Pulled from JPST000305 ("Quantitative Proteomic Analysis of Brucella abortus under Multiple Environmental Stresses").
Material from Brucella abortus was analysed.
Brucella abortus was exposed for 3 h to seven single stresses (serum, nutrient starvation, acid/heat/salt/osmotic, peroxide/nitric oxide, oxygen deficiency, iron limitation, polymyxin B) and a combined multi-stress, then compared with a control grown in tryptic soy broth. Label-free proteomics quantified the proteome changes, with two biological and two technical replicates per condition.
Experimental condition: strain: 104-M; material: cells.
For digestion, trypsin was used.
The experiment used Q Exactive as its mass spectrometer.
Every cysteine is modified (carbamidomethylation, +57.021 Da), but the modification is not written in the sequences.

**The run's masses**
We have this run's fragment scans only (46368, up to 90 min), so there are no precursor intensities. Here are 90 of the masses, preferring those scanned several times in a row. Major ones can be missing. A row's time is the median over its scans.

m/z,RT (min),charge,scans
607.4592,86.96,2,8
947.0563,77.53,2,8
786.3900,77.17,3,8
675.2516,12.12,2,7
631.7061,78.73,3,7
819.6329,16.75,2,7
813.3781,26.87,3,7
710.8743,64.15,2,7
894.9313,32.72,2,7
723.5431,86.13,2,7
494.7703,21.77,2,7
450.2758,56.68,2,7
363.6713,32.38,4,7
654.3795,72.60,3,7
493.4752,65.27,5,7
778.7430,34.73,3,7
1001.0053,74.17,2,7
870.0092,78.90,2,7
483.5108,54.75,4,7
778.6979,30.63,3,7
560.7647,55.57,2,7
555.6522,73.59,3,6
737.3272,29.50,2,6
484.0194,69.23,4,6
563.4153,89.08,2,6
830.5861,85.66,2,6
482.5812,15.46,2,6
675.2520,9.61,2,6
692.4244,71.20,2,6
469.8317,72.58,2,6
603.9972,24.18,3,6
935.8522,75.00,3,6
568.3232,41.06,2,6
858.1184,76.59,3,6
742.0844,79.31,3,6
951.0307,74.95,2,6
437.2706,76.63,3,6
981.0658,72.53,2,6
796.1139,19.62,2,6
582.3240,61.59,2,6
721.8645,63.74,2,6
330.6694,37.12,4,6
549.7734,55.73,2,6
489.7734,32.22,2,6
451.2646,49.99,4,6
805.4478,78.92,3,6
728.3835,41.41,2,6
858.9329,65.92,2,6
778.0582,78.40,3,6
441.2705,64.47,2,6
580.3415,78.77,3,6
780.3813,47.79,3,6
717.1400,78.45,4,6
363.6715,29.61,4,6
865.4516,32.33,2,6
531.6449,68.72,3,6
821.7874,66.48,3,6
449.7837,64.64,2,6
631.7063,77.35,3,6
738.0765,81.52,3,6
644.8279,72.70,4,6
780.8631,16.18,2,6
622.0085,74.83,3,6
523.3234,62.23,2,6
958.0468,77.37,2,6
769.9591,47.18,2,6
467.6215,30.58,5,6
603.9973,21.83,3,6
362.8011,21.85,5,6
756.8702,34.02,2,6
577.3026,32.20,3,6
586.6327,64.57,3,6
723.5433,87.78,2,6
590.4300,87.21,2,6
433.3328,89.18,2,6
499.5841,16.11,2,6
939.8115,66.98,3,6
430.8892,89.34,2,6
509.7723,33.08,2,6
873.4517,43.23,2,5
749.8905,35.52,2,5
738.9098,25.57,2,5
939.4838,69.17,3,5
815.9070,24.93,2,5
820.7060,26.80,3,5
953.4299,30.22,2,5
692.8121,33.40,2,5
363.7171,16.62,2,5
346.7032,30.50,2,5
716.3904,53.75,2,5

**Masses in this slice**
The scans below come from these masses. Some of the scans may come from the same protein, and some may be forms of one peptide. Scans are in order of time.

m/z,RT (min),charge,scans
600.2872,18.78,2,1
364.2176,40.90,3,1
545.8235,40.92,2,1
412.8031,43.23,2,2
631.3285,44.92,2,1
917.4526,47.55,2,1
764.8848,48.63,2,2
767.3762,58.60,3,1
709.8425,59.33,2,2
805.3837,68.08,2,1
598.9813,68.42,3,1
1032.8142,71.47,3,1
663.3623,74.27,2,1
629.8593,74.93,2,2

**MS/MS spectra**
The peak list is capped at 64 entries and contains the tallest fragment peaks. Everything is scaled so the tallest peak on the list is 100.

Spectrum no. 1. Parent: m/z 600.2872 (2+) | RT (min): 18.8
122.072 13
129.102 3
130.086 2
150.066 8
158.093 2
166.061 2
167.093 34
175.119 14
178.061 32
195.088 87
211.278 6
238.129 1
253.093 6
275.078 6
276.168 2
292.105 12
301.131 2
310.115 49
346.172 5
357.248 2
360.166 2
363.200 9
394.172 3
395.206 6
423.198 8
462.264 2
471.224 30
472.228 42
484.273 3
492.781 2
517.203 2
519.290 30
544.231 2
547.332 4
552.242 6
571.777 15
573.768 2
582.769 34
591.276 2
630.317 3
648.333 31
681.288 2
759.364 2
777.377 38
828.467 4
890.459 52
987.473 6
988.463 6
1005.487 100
Explained peaks: {"175.119": "y1+ +R", "276.168": "y2+ +T", "363.200": "y3+ +S", "462.264": "y4+ +V", "519.290": "y5+ +G", "648.333": "y6+ +E", "777.377": "y7+ +E", "890.459": "y8+ +L", "1005.487": "y9+ +D", "571.777": "y10++ +H", "195.088": "b2+ +GH", "310.115": "b3+ +D", "423.198": "b4+ +L", "552.242": "b5+ +E", "681.288": "b6+ +E", "158.093": "y1-NH3+", "346.172": "y3-NH3+", "630.317": "y6-H2O+", "759.364": "y7-H2O+", "987.473": "y9-H2O+", "988.463": "y9-NH3+", "292.105": "b3-H2O+", "167.093": "a2+", "395.206": "a4+", "253.093": "internal HD"}
First choice: GHDLEEGVSTR (prob. 0.99)

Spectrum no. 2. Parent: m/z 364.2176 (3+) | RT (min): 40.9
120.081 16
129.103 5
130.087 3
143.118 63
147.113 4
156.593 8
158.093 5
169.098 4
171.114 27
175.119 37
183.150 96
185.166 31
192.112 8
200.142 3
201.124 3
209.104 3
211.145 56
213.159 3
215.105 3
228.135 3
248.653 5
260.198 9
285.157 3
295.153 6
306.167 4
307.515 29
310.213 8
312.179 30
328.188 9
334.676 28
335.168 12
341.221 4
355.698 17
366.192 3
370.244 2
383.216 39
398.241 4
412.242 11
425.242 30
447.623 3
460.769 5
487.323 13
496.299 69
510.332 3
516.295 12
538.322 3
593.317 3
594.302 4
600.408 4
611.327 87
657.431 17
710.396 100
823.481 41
Explained peaks: {"175.119": "y1+ +R", "312.179": "y2+ +H", "156.593": "y2++", "383.216": "y3+ +A", "192.112": "y3++", "496.299": "y4+ +L", "248.653": "y4++", "611.327": "y5+ +D", "306.167": "y5++", "710.396": "y6+ +V", "355.698": "y6++", "823.481": "y7+ +L", "412.242": "y7++", "460.769": "y8++ +P", "307.515": "y8+++", "171.114": "b2+ +VA", "158.093": "y1-NH3+", "295.153": "y2-NH3+", "366.192": "y3-NH3+", "593.317": "y5-H2O+", "594.302": "y5-NH3+", "143.118": "a2+", "169.098": "internal AP", "183.150": "internal PL-CO", "185.166": "internal LV-CO", "209.104": "internal AH", "211.145": "internal PL", "213.159": "internal LV", "310.213": "internal PLV", "328.188": "internal LVD", "425.242": "internal PLVD", "538.322": "internal PLVDL"}
First choice: VAPLVDLAHR (prob. 0.99)

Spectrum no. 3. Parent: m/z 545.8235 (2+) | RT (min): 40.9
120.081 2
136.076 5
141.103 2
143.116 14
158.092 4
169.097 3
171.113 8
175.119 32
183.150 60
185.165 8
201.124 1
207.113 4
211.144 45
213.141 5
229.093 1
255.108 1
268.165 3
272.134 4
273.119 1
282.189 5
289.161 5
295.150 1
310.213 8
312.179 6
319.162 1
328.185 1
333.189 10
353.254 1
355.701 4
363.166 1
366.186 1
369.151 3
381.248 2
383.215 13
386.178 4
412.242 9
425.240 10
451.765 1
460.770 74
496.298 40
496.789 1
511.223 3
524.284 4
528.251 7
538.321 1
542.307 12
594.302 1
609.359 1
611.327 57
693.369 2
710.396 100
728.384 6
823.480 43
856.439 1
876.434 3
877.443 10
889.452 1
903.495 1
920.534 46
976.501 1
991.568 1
The same neutral mass as scan 2, at another charge and at about the same time. The peaks in common include that scan's y3+, y4+, y5+, y6+, y6++, y7+, y7++ and y8++.
Explained peaks: {"175.119": "y1+ +R", "312.179": "y2+ +H", "383.215": "y3+ +A", "496.298": "y4+ +L", "611.327": "y5+ +D", "710.396": "y6+ +V", "355.701": "y6++", "823.480": "y7+ +L", "412.242": "y7++", "920.534": "y8+ +P", "460.770": "y8++", "991.568": "y9+ +A", "171.113": "b2+ +VA", "268.165": "b3+ +P", "381.248": "b4+ +L", "158.092": "y1-NH3+", "295.150": "y2-NH3+", "366.186": "y3-NH3+", "594.302": "y5-NH3+", "693.369": "y6-NH3+", "451.765": "y8-H2O++", "143.116": "a2+", "353.254": "a4+", "141.103": "internal AP-CO", "169.097": "internal AP", "183.150": "internal PL-CO", "211.144": "internal PL", "310.213": "internal PLV", "328.185": "internal LVD", "425.240": "internal PLVD", "538.321": "internal PLVDL", "609.359": "internal PLVDLA"}
First choice: VAPLVDLAHR (prob. 0.99)

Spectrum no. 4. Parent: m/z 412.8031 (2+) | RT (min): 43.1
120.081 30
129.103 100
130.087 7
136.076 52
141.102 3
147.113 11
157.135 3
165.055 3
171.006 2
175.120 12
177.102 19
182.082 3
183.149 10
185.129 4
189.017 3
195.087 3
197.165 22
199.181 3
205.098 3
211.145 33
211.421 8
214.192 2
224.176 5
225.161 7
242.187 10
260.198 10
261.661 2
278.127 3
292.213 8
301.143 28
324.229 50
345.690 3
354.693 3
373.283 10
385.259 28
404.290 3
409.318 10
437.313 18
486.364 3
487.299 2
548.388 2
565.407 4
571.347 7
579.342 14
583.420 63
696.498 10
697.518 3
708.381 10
Explained peaks: {"147.113": "y1+ +K", "260.198": "y2+ +L", "373.283": "y3+ +L", "486.364": "y4+ +L", "583.420": "y5+ +P", "292.213": "y5++", "696.498": "y6+ +L", "242.187": "b2+ +KL", "565.407": "b5+ +PLL", "129.103": "y1-H2O+", "130.087": "y1-NH3+", "224.176": "b2-H2O+", "225.161": "b2-NH3+", "548.388": "b5-NH3+", "214.192": "a2+", "404.290": "precursor-NH3++", "324.229": "internal LPL", "437.313": "internal LPLL"}
First choice: KLPLLLK (prob. 0.99)

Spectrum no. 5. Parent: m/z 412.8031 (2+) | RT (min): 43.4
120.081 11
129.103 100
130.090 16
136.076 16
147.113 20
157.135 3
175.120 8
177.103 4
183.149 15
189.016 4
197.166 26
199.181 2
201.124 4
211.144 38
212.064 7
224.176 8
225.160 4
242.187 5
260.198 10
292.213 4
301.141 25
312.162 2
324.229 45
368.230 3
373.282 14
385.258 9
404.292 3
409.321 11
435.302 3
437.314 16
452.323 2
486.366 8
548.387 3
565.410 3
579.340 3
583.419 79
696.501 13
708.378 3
The same precursor as scan 4 and at about the same time. Recurring here: that scan's b5+, y1+, y2+, y3+, y4+, y5+, y5++ and y6+.
Explained peaks: {"147.113": "y1+ +K", "260.198": "y2+ +L", "373.282": "y3+ +L", "486.366": "y4+ +L", "583.419": "y5+ +P", "292.213": "y5++", "696.501": "y6+ +L", "242.187": "b2+ +KL", "452.323": "b4+ +PL", "565.410": "b5+ +L", "129.103": "y1-H2O+", "224.176": "b2-H2O+", "225.160": "b2-NH3+", "435.302": "b4-NH3+", "548.387": "b5-NH3+", "404.292": "precursor-NH3++", "324.229": "internal LPL", "437.314": "internal LPLL"}
First choice: KLPLLLK (prob. 0.99)

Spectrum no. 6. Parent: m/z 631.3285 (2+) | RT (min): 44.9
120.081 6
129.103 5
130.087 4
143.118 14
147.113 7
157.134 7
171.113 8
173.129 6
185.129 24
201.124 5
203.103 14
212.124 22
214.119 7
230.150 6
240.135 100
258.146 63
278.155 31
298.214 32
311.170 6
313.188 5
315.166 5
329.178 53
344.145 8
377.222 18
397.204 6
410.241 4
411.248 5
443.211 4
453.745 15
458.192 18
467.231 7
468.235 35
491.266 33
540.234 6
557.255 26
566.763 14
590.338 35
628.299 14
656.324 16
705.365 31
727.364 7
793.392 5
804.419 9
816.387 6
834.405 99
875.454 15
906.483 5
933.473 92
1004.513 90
Explained peaks: {"147.113": "y1+ +K", "278.155": "y2+ +M", "377.222": "y3+ +V", "491.266": "y4+ +N", "590.338": "y5+ +V", "705.365": "y6+ +D", "834.405": "y7+ +E", "933.473": "y8+ +V", "1004.513": "y9+ +A", "258.146": "b3+ +GSI", "329.178": "b4+ +A", "129.103": "y1-H2O+", "130.087": "y1-NH3+", "816.387": "y7-H2O+", "240.135": "b3-H2O+", "311.170": "b4-H2O+", "410.241": "b5-H2O+", "230.150": "a3+", "143.118": "internal AV-CO", "157.134": "internal IA-CO", "171.113": "internal AV", "173.129": "internal SI-CO", "185.129": "internal IA", "201.124": "internal SI", "214.119": "internal VN", "313.188": "internal VNV", "344.145": "internal VED", "443.211": "internal VEDV", "458.192": "internal EDVN"}
First choice: GSIAVEDVNVMK (prob. 0.99)

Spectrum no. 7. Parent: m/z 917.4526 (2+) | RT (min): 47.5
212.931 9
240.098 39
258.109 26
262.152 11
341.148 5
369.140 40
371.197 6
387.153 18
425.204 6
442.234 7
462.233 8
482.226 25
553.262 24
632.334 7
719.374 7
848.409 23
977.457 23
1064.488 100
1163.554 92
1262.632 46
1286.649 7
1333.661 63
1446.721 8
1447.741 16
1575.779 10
Explained peaks: {"262.152": "y2+ +SR", "462.233": "y4+ +AE", "632.334": "y6+ +GL", "719.374": "y7+ +S", "848.409": "y8+ +E", "977.457": "y9+ +E", "1064.488": "y10+ +S", "1163.554": "y11+ +V", "1262.632": "y12+ +V", "1333.661": "y13+ +A", "1575.779": "y15+ +EI", "258.109": "b2+ +EQ", "387.153": "b3+ +E", "240.098": "b2-H2O+", "369.140": "b3-H2O+", "482.226": "b4-H2O+", "553.262": "b5-H2O+", "442.234": "internal QEIA"}
First choice: EQEIAVVSEESGLAESR picked at isotope +1 (prob. 0.99)

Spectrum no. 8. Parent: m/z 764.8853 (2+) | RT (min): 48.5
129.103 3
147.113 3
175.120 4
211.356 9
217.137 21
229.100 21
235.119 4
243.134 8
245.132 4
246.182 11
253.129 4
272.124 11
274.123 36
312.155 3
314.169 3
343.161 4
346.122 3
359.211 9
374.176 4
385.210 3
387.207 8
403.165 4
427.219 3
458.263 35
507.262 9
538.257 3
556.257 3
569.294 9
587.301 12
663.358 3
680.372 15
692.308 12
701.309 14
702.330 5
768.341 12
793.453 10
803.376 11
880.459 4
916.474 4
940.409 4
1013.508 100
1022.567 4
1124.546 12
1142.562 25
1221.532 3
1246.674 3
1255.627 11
Explained peaks: {"147.113": "y1+ +K", "246.182": "y2+ +V", "458.263": "y4+ +PD", "587.301": "y5+ +E", "702.330": "y6+ +D", "803.376": "y7+ +T", "916.474": "y8+ +L", "1013.508": "y9+ +P", "507.262": "y9++", "1142.562": "y10+ +E", "274.123": "b3+ +AAM", "387.207": "b4+ +I", "129.103": "y1-H2O+", "569.294": "y5-H2O+", "1124.546": "y10-H2O+", "359.211": "a4+", "217.137": "internal MI-CO", "243.134": "internal IE", "245.132": "internal MI", "312.155": "internal PDV", "346.122": "internal TDE", "374.176": "internal MIE", "427.219": "internal PLTD"}
First choice: AAMIEPLTDEPDVK (prob. 0.99)

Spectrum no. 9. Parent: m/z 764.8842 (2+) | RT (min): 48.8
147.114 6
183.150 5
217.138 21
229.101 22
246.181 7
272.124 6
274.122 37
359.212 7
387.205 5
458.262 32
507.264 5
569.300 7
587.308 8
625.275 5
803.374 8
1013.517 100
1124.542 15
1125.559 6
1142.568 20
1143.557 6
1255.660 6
The same precursor as scan 8 and at about the same time. Shared peaks include that scan's y1+, y2+, y4+, y5+, y7+, y9+, y9++ and y10+.
Explained peaks: {"147.114": "y1+ +K", "246.181": "y2+ +V", "458.262": "y4+ +PD", "587.308": "y5+ +E", "803.374": "y7+ +TD", "1013.517": "y9+ +PL", "507.264": "y9++", "1142.568": "y10+ +E", "1255.660": "y11+ +I", "274.122": "b3+ +AAM", "387.205": "b4+ +I", "569.300": "y5-H2O+", "1124.542": "y10-H2O+", "359.212": "a4+"}
First choice: AAMIEPLTDEPDVK (prob. 0.99)

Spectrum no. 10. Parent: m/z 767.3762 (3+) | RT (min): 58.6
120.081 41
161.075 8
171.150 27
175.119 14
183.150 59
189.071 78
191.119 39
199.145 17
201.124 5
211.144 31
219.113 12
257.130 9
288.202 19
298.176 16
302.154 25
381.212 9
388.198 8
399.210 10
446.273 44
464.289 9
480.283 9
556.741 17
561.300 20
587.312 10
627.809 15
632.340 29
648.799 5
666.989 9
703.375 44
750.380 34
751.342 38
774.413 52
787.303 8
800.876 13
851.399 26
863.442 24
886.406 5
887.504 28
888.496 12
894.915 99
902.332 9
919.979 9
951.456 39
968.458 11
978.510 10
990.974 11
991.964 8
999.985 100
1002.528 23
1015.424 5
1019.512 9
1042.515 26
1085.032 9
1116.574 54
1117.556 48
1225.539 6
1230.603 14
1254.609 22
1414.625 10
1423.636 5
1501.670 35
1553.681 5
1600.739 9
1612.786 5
Explained peaks: {"175.119": "y1+ +R", "446.273": "y4+ +LTG", "561.300": "y5+ +D", "632.340": "y6+ +A", "703.375": "y7+ +A", "774.413": "y8+ +A", "887.504": "y9+ +L", "1002.528": "y10+ +D", "1117.556": "y11+ +D", "1254.609": "y12+ +H", "627.809": "y12++", "1414.625": "y13+ +C", "1501.670": "y14+ +S", "751.342": "y14++", "1600.739": "y15+ +V", "800.876": "y15++", "851.399": "y16++ +T", "894.915": "y17++ +S", "951.456": "y18++ +L", "999.985": "y19++ +P", "666.989": "y19+++", "1085.032": "y21++ +GL", "189.071": "b2+ +MG", "302.154": "b3+ +L", "399.210": "b4+ +P", "886.406": "y17-NH3++", "990.974": "y19-H2O++", "161.075": "a2+", "183.150": "internal LP-CO", "201.124": "internal LS", "211.144": "internal LP", "298.176": "internal PLS"}
First choice: MGLPLSTVSCHDDLAAADLTGR (prob. 0.99)

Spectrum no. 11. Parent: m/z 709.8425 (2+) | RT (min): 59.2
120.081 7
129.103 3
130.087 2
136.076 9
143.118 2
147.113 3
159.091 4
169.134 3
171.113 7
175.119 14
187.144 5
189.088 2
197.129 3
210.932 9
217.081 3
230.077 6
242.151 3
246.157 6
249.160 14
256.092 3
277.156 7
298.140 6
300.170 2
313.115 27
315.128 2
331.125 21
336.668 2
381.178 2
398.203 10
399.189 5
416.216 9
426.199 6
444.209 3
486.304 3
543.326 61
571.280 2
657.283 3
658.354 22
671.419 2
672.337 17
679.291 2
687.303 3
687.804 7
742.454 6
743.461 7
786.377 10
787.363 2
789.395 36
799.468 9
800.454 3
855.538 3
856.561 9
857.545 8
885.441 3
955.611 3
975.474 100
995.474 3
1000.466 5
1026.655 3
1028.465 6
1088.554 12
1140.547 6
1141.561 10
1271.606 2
Explained peaks: {"175.119": "y1+ +R", "486.304": "y4+ +PLT", "543.326": "y5+ +G", "658.354": "y6+ +D", "789.395": "y7+ +M", "975.474": "y8+ +W", "1088.554": "y9+ +I", "230.077": "b3+ +GGD", "331.125": "b4+ +T", "444.209": "b5+ +I", "313.115": "b4-H2O+", "426.199": "b5-H2O+", "416.216": "a5+", "189.088": "internal DT-CO", "217.081": "internal DT", "300.170": "internal IW", "159.091": "immonium W"}
First choice: GGDTIWMDGPLTR (prob. 0.99)

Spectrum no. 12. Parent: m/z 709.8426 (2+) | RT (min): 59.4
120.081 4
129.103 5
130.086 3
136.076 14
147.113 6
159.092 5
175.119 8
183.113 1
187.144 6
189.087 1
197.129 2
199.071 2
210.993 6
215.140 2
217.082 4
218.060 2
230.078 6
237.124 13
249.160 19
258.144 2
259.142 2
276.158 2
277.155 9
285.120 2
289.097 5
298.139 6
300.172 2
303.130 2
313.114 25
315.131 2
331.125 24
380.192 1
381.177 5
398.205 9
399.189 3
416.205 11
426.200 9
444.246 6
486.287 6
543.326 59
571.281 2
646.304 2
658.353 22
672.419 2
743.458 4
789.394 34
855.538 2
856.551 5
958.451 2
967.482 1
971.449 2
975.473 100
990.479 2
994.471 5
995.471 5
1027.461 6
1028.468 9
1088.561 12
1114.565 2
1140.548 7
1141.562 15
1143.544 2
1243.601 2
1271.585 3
The same precursor as scan 11 and at about the same time. The peaks in common include scan 11's b3+, b4+, y1+, y5+, y6+, y7+, y8+ and y9+.
Explained peaks: {"175.119": "y1+ +R", "543.326": "y5+", "658.353": "y6+ +D", "789.394": "y7+ +M", "975.473": "y8+ +W", "1088.561": "y9+ +I", "230.078": "b3+ +GGD", "331.125": "b4+ +T", "259.142": "y2-NH3+", "958.451": "y8-NH3+", "313.114": "b4-H2O+", "426.200": "b5-H2O+", "303.130": "a4+", "187.144": "internal TI-CO", "189.087": "internal DT-CO", "197.129": "internal TI-H2O", "199.071": "internal DT-H2O", "215.140": "internal TI", "217.082": "internal DT", "300.172": "internal IW", "159.092": "immonium W"}
First choice: GGDTIWMDGPLTR (prob. 0.99)

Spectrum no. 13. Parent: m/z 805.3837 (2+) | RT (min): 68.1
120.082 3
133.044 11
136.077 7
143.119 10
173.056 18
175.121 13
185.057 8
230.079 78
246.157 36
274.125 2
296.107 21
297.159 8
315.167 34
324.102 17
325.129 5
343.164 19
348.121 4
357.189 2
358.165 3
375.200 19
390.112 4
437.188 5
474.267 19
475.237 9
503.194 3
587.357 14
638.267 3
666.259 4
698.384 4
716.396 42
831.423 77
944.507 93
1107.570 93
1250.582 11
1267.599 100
Explained peaks: {"175.121": "y1+ +R", "246.157": "y2+ +A", "375.200": "y3+ +E", "474.267": "y4+ +V", "587.357": "y5+ +I", "716.396": "y6+ +E", "831.423": "y7+ +D", "944.507": "y8+ +L", "1107.570": "y9+ +Y", "1267.599": "y10+ +C", "173.056": "b2+ +DG", "230.079": "b3+ +G", "343.164": "b4+ +I", "503.194": "b5+ +C", "666.259": "b6+ +Y", "357.189": "y3-H2O+", "698.384": "y6-H2O+", "1250.582": "y10-NH3+", "315.167": "a4+", "638.267": "a6+", "274.125": "internal IC", "296.107": "internal CY-CO", "324.102": "internal CY", "437.188": "internal ICY", "133.044": "immonium C(cam)", "136.077": "immonium Y"}
First choice: DGGICYLDEIVEAR (prob. 0.99)

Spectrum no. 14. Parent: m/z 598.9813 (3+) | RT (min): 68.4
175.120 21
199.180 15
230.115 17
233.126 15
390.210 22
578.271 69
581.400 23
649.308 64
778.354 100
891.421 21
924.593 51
Explained peaks: {"175.120": "y1+ +R", "390.210": "y3+ +SQ", "578.271": "y5+ +GM", "649.308": "y6+ +A", "778.354": "y7+ +E", "199.180": "a2+"}
First choice: LLVYCAALIEAGMSQR (prob. 0.90)

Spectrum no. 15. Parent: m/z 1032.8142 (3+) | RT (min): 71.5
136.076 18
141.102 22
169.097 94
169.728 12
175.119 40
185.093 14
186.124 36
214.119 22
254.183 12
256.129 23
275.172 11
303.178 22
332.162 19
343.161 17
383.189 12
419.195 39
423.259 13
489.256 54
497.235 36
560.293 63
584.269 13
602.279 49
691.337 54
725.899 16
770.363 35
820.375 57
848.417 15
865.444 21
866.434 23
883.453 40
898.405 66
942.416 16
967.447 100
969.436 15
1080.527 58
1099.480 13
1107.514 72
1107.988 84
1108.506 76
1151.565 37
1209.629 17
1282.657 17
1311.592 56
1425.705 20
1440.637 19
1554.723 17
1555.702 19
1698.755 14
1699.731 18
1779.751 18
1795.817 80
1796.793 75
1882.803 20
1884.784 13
Explained peaks: {"175.119": "y1+ +R", "303.178": "y2+ +Q", "489.256": "y3+ +W", "560.293": "y4+ +A", "691.337": "y5+ +M", "820.375": "y6+ +E", "967.447": "y7+ +F", "1080.527": "y8+ +L", "1151.565": "y9+ +A", "1311.592": "y10+ +C", "1440.637": "y11+ +E", "1698.755": "y14+ +SGN", "898.405": "y15++ +P", "1882.803": "y16+ +S", "214.119": "b2+ +NV", "343.161": "b3+ +E", "602.279": "b6+ +TAS", "770.363": "b8+ +PA", "883.453": "b9+ +I", "497.235": "b5-H2O+", "584.269": "b6-H2O+", "865.444": "b9-H2O+", "866.434": "b9-NH3+", "186.124": "a2+", "141.102": "internal PA-CO", "169.097": "internal PA", "185.093": "internal SP", "256.129": "internal ASP", "332.162": "internal PAY", "419.195": "internal PAYS", "136.076": "immonium Y"}
First choice: NVETASPAIPAYSPSGNECALFEMAWQR (prob. 0.99)

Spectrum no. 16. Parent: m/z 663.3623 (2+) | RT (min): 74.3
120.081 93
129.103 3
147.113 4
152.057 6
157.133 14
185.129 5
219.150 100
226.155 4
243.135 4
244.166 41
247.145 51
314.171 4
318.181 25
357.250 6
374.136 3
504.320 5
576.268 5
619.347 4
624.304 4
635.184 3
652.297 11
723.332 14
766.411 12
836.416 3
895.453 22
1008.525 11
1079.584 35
Explained peaks: {"147.113": "y1+ +K", "244.166": "y2+ +P", "357.250": "y3+ +L", "504.320": "y4+ +F", "619.347": "y5+ +D", "766.411": "y6+ +F", "895.453": "y7+ +E", "1008.525": "y8+ +I", "1079.584": "y9+ +A", "247.145": "b2+ +FV", "318.181": "b3+ +A", "129.103": "y1-H2O+", "226.155": "y2-H2O+", "219.150": "a2+", "157.133": "internal AI-CO", "185.129": "internal AI", "243.135": "internal IE", "314.171": "internal AIE", "120.081": "immonium F"}
First choice: FVAIEFDFLPK (prob. 0.99)

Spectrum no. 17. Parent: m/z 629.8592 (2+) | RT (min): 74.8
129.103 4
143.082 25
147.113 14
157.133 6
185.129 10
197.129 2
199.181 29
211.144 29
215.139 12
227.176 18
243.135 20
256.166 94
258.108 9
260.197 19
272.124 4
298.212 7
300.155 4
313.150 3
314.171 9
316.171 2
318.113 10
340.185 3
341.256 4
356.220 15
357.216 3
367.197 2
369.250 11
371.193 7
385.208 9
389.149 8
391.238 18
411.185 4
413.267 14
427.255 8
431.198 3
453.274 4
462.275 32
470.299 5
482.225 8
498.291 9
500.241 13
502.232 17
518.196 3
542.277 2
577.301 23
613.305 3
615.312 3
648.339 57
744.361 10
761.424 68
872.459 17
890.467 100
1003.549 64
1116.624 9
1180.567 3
Explained peaks: {"147.113": "y1+ +K", "260.197": "y2+ +L", "391.238": "y3+ +M", "462.275": "y4+ +A", "577.301": "y5+ +D", "648.339": "y6+ +A", "761.424": "y7+ +I", "890.467": "y8+ +E", "1003.549": "y9+ +L", "143.082": "b2+ +AA", "256.166": "b3+ +L", "369.250": "b4+ +L", "498.291": "b5+ +E", "129.103": "y1-H2O+", "872.459": "y8-H2O+", "341.256": "a4+", "470.299": "a5+", "157.133": "internal AL-CO", "185.129": "internal AL", "199.181": "internal LL-CO", "215.139": "internal LE-CO", "227.176": "internal LL", "243.135": "internal LE", "258.108": "internal ADA", "298.212": "internal ALL", "300.155": "internal IAD", "314.171": "internal EIA", "316.171": "internal AML", "318.113": "internal DAM", "356.220": "internal LLE", "371.193": "internal IADA", "389.149": "internal ADAM", "427.255": "internal ALLE", "431.198": "internal DAML"}
First choice: AALLEIADAMLK (prob. 0.99)

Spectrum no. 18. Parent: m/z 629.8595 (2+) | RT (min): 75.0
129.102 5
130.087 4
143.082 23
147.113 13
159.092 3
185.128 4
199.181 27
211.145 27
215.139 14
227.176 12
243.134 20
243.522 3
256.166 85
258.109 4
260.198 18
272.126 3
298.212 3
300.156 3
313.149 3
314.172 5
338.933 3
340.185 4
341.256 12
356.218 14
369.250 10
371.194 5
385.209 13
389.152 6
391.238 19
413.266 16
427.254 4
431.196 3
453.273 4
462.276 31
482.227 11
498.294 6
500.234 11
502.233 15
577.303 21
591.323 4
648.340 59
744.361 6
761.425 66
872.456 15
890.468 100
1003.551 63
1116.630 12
Same precursor as scan 17 and at about the same time. Shared peaks include scan 17's y2+, y3+, y4+, y5+, y6+, y7+, y8+ and y9+.
Explained peaks: {"147.113": "y1+ +K", "260.198": "y2+ +L", "391.238": "y3+ +M", "462.276": "y4+ +A", "577.303": "y5+ +D", "648.340": "y6+ +A", "761.425": "y7+ +I", "890.468": "y8+ +E", "1003.551": "y9+ +L", "1116.630": "y10+ +L", "143.082": "b2+ +AA", "256.166": "b3+ +L", "369.250": "b4+ +L", "498.294": "b5+ +E", "129.102": "y1-H2O+", "130.087": "y1-NH3+", "872.456": "y8-H2O+", "341.256": "a4+", "185.128": "internal AL", "199.181": "internal LL-CO", "215.139": "internal LE-CO", "227.176": "internal LL", "243.134": "internal LE", "258.109": "internal ADA", "298.212": "internal ALL", "300.156": "internal IAD", "314.172": "internal EIA", "356.218": "internal LLE", "371.194": "internal IADA", "389.152": "internal ADAM", "427.254": "internal ALLE", "431.196": "internal DAML"}
First choice: AALLEIADAMLK (prob. 0.99)

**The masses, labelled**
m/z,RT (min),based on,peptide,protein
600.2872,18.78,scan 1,GHDLEEGVSTR,CbbQ/NirQ/NorQ/GpvN family protein (Q576W9)
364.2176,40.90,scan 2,VAPLVDLAHR,CbbQ/NirQ/NorQ/GpvN family protein (Q576W9)
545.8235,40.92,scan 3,VAPLVDLAHR,CbbQ/NirQ/NorQ/GpvN family protein (Q576W9)
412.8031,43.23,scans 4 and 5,KLPLLLK,CbbQ/NirQ/NorQ/GpvN family protein (Q576W9)
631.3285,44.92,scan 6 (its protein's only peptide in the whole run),GSIAVEDVNVMK,nuoK (rests on one peptide)
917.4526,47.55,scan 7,EQEIAVVSEESGLAESR picked at isotope +1,CbbQ/NirQ/NorQ/GpvN family protein (Q576W9)
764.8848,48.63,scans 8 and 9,AAMIEPLTDEPDVK,CbbQ/NirQ/NorQ/GpvN family protein (Q576W9)
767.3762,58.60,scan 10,MGLPLSTVSCHDDLAAADLTGR,CbbQ/NirQ/NorQ/GpvN family protein (Q576W9)
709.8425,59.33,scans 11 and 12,GGDTIWMDGPLTR,CbbQ/NirQ/NorQ/GpvN family protein (Q576W9)
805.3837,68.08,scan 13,DGGICYLDEIVEAR,CbbQ/NirQ/NorQ/GpvN family protein (Q576W9)
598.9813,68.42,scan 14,LLVYCAALIEAGMSQR,CbbQ/NirQ/NorQ/GpvN family protein (Q576W9)
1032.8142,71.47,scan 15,NVETASPAIPAYSPSGNECALFEMAWQR,CbbQ/NirQ/NorQ/GpvN family protein (Q576W9)
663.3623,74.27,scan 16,FVAIEFDFLPK,CbbQ/NirQ/NorQ/GpvN family protein (Q576W9)
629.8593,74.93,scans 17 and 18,AALLEIADAMLK,CbbQ/NirQ/NorQ/GpvN family protein (Q576W9)

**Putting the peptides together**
- Scans 1, 2, 3, 4, 5, 7, 8, 9, 10, 11, 12, 13, 14, 15, 16, 17 and 18: 12 peptides of CbbQ/NirQ/NorQ/GpvN family protein (BruAb2_0929, Q576W9). These scans cover residues 7-41, 59-80, 85-97, 101-114, 171-208, 214-240 and 245-270 of its 270 residues.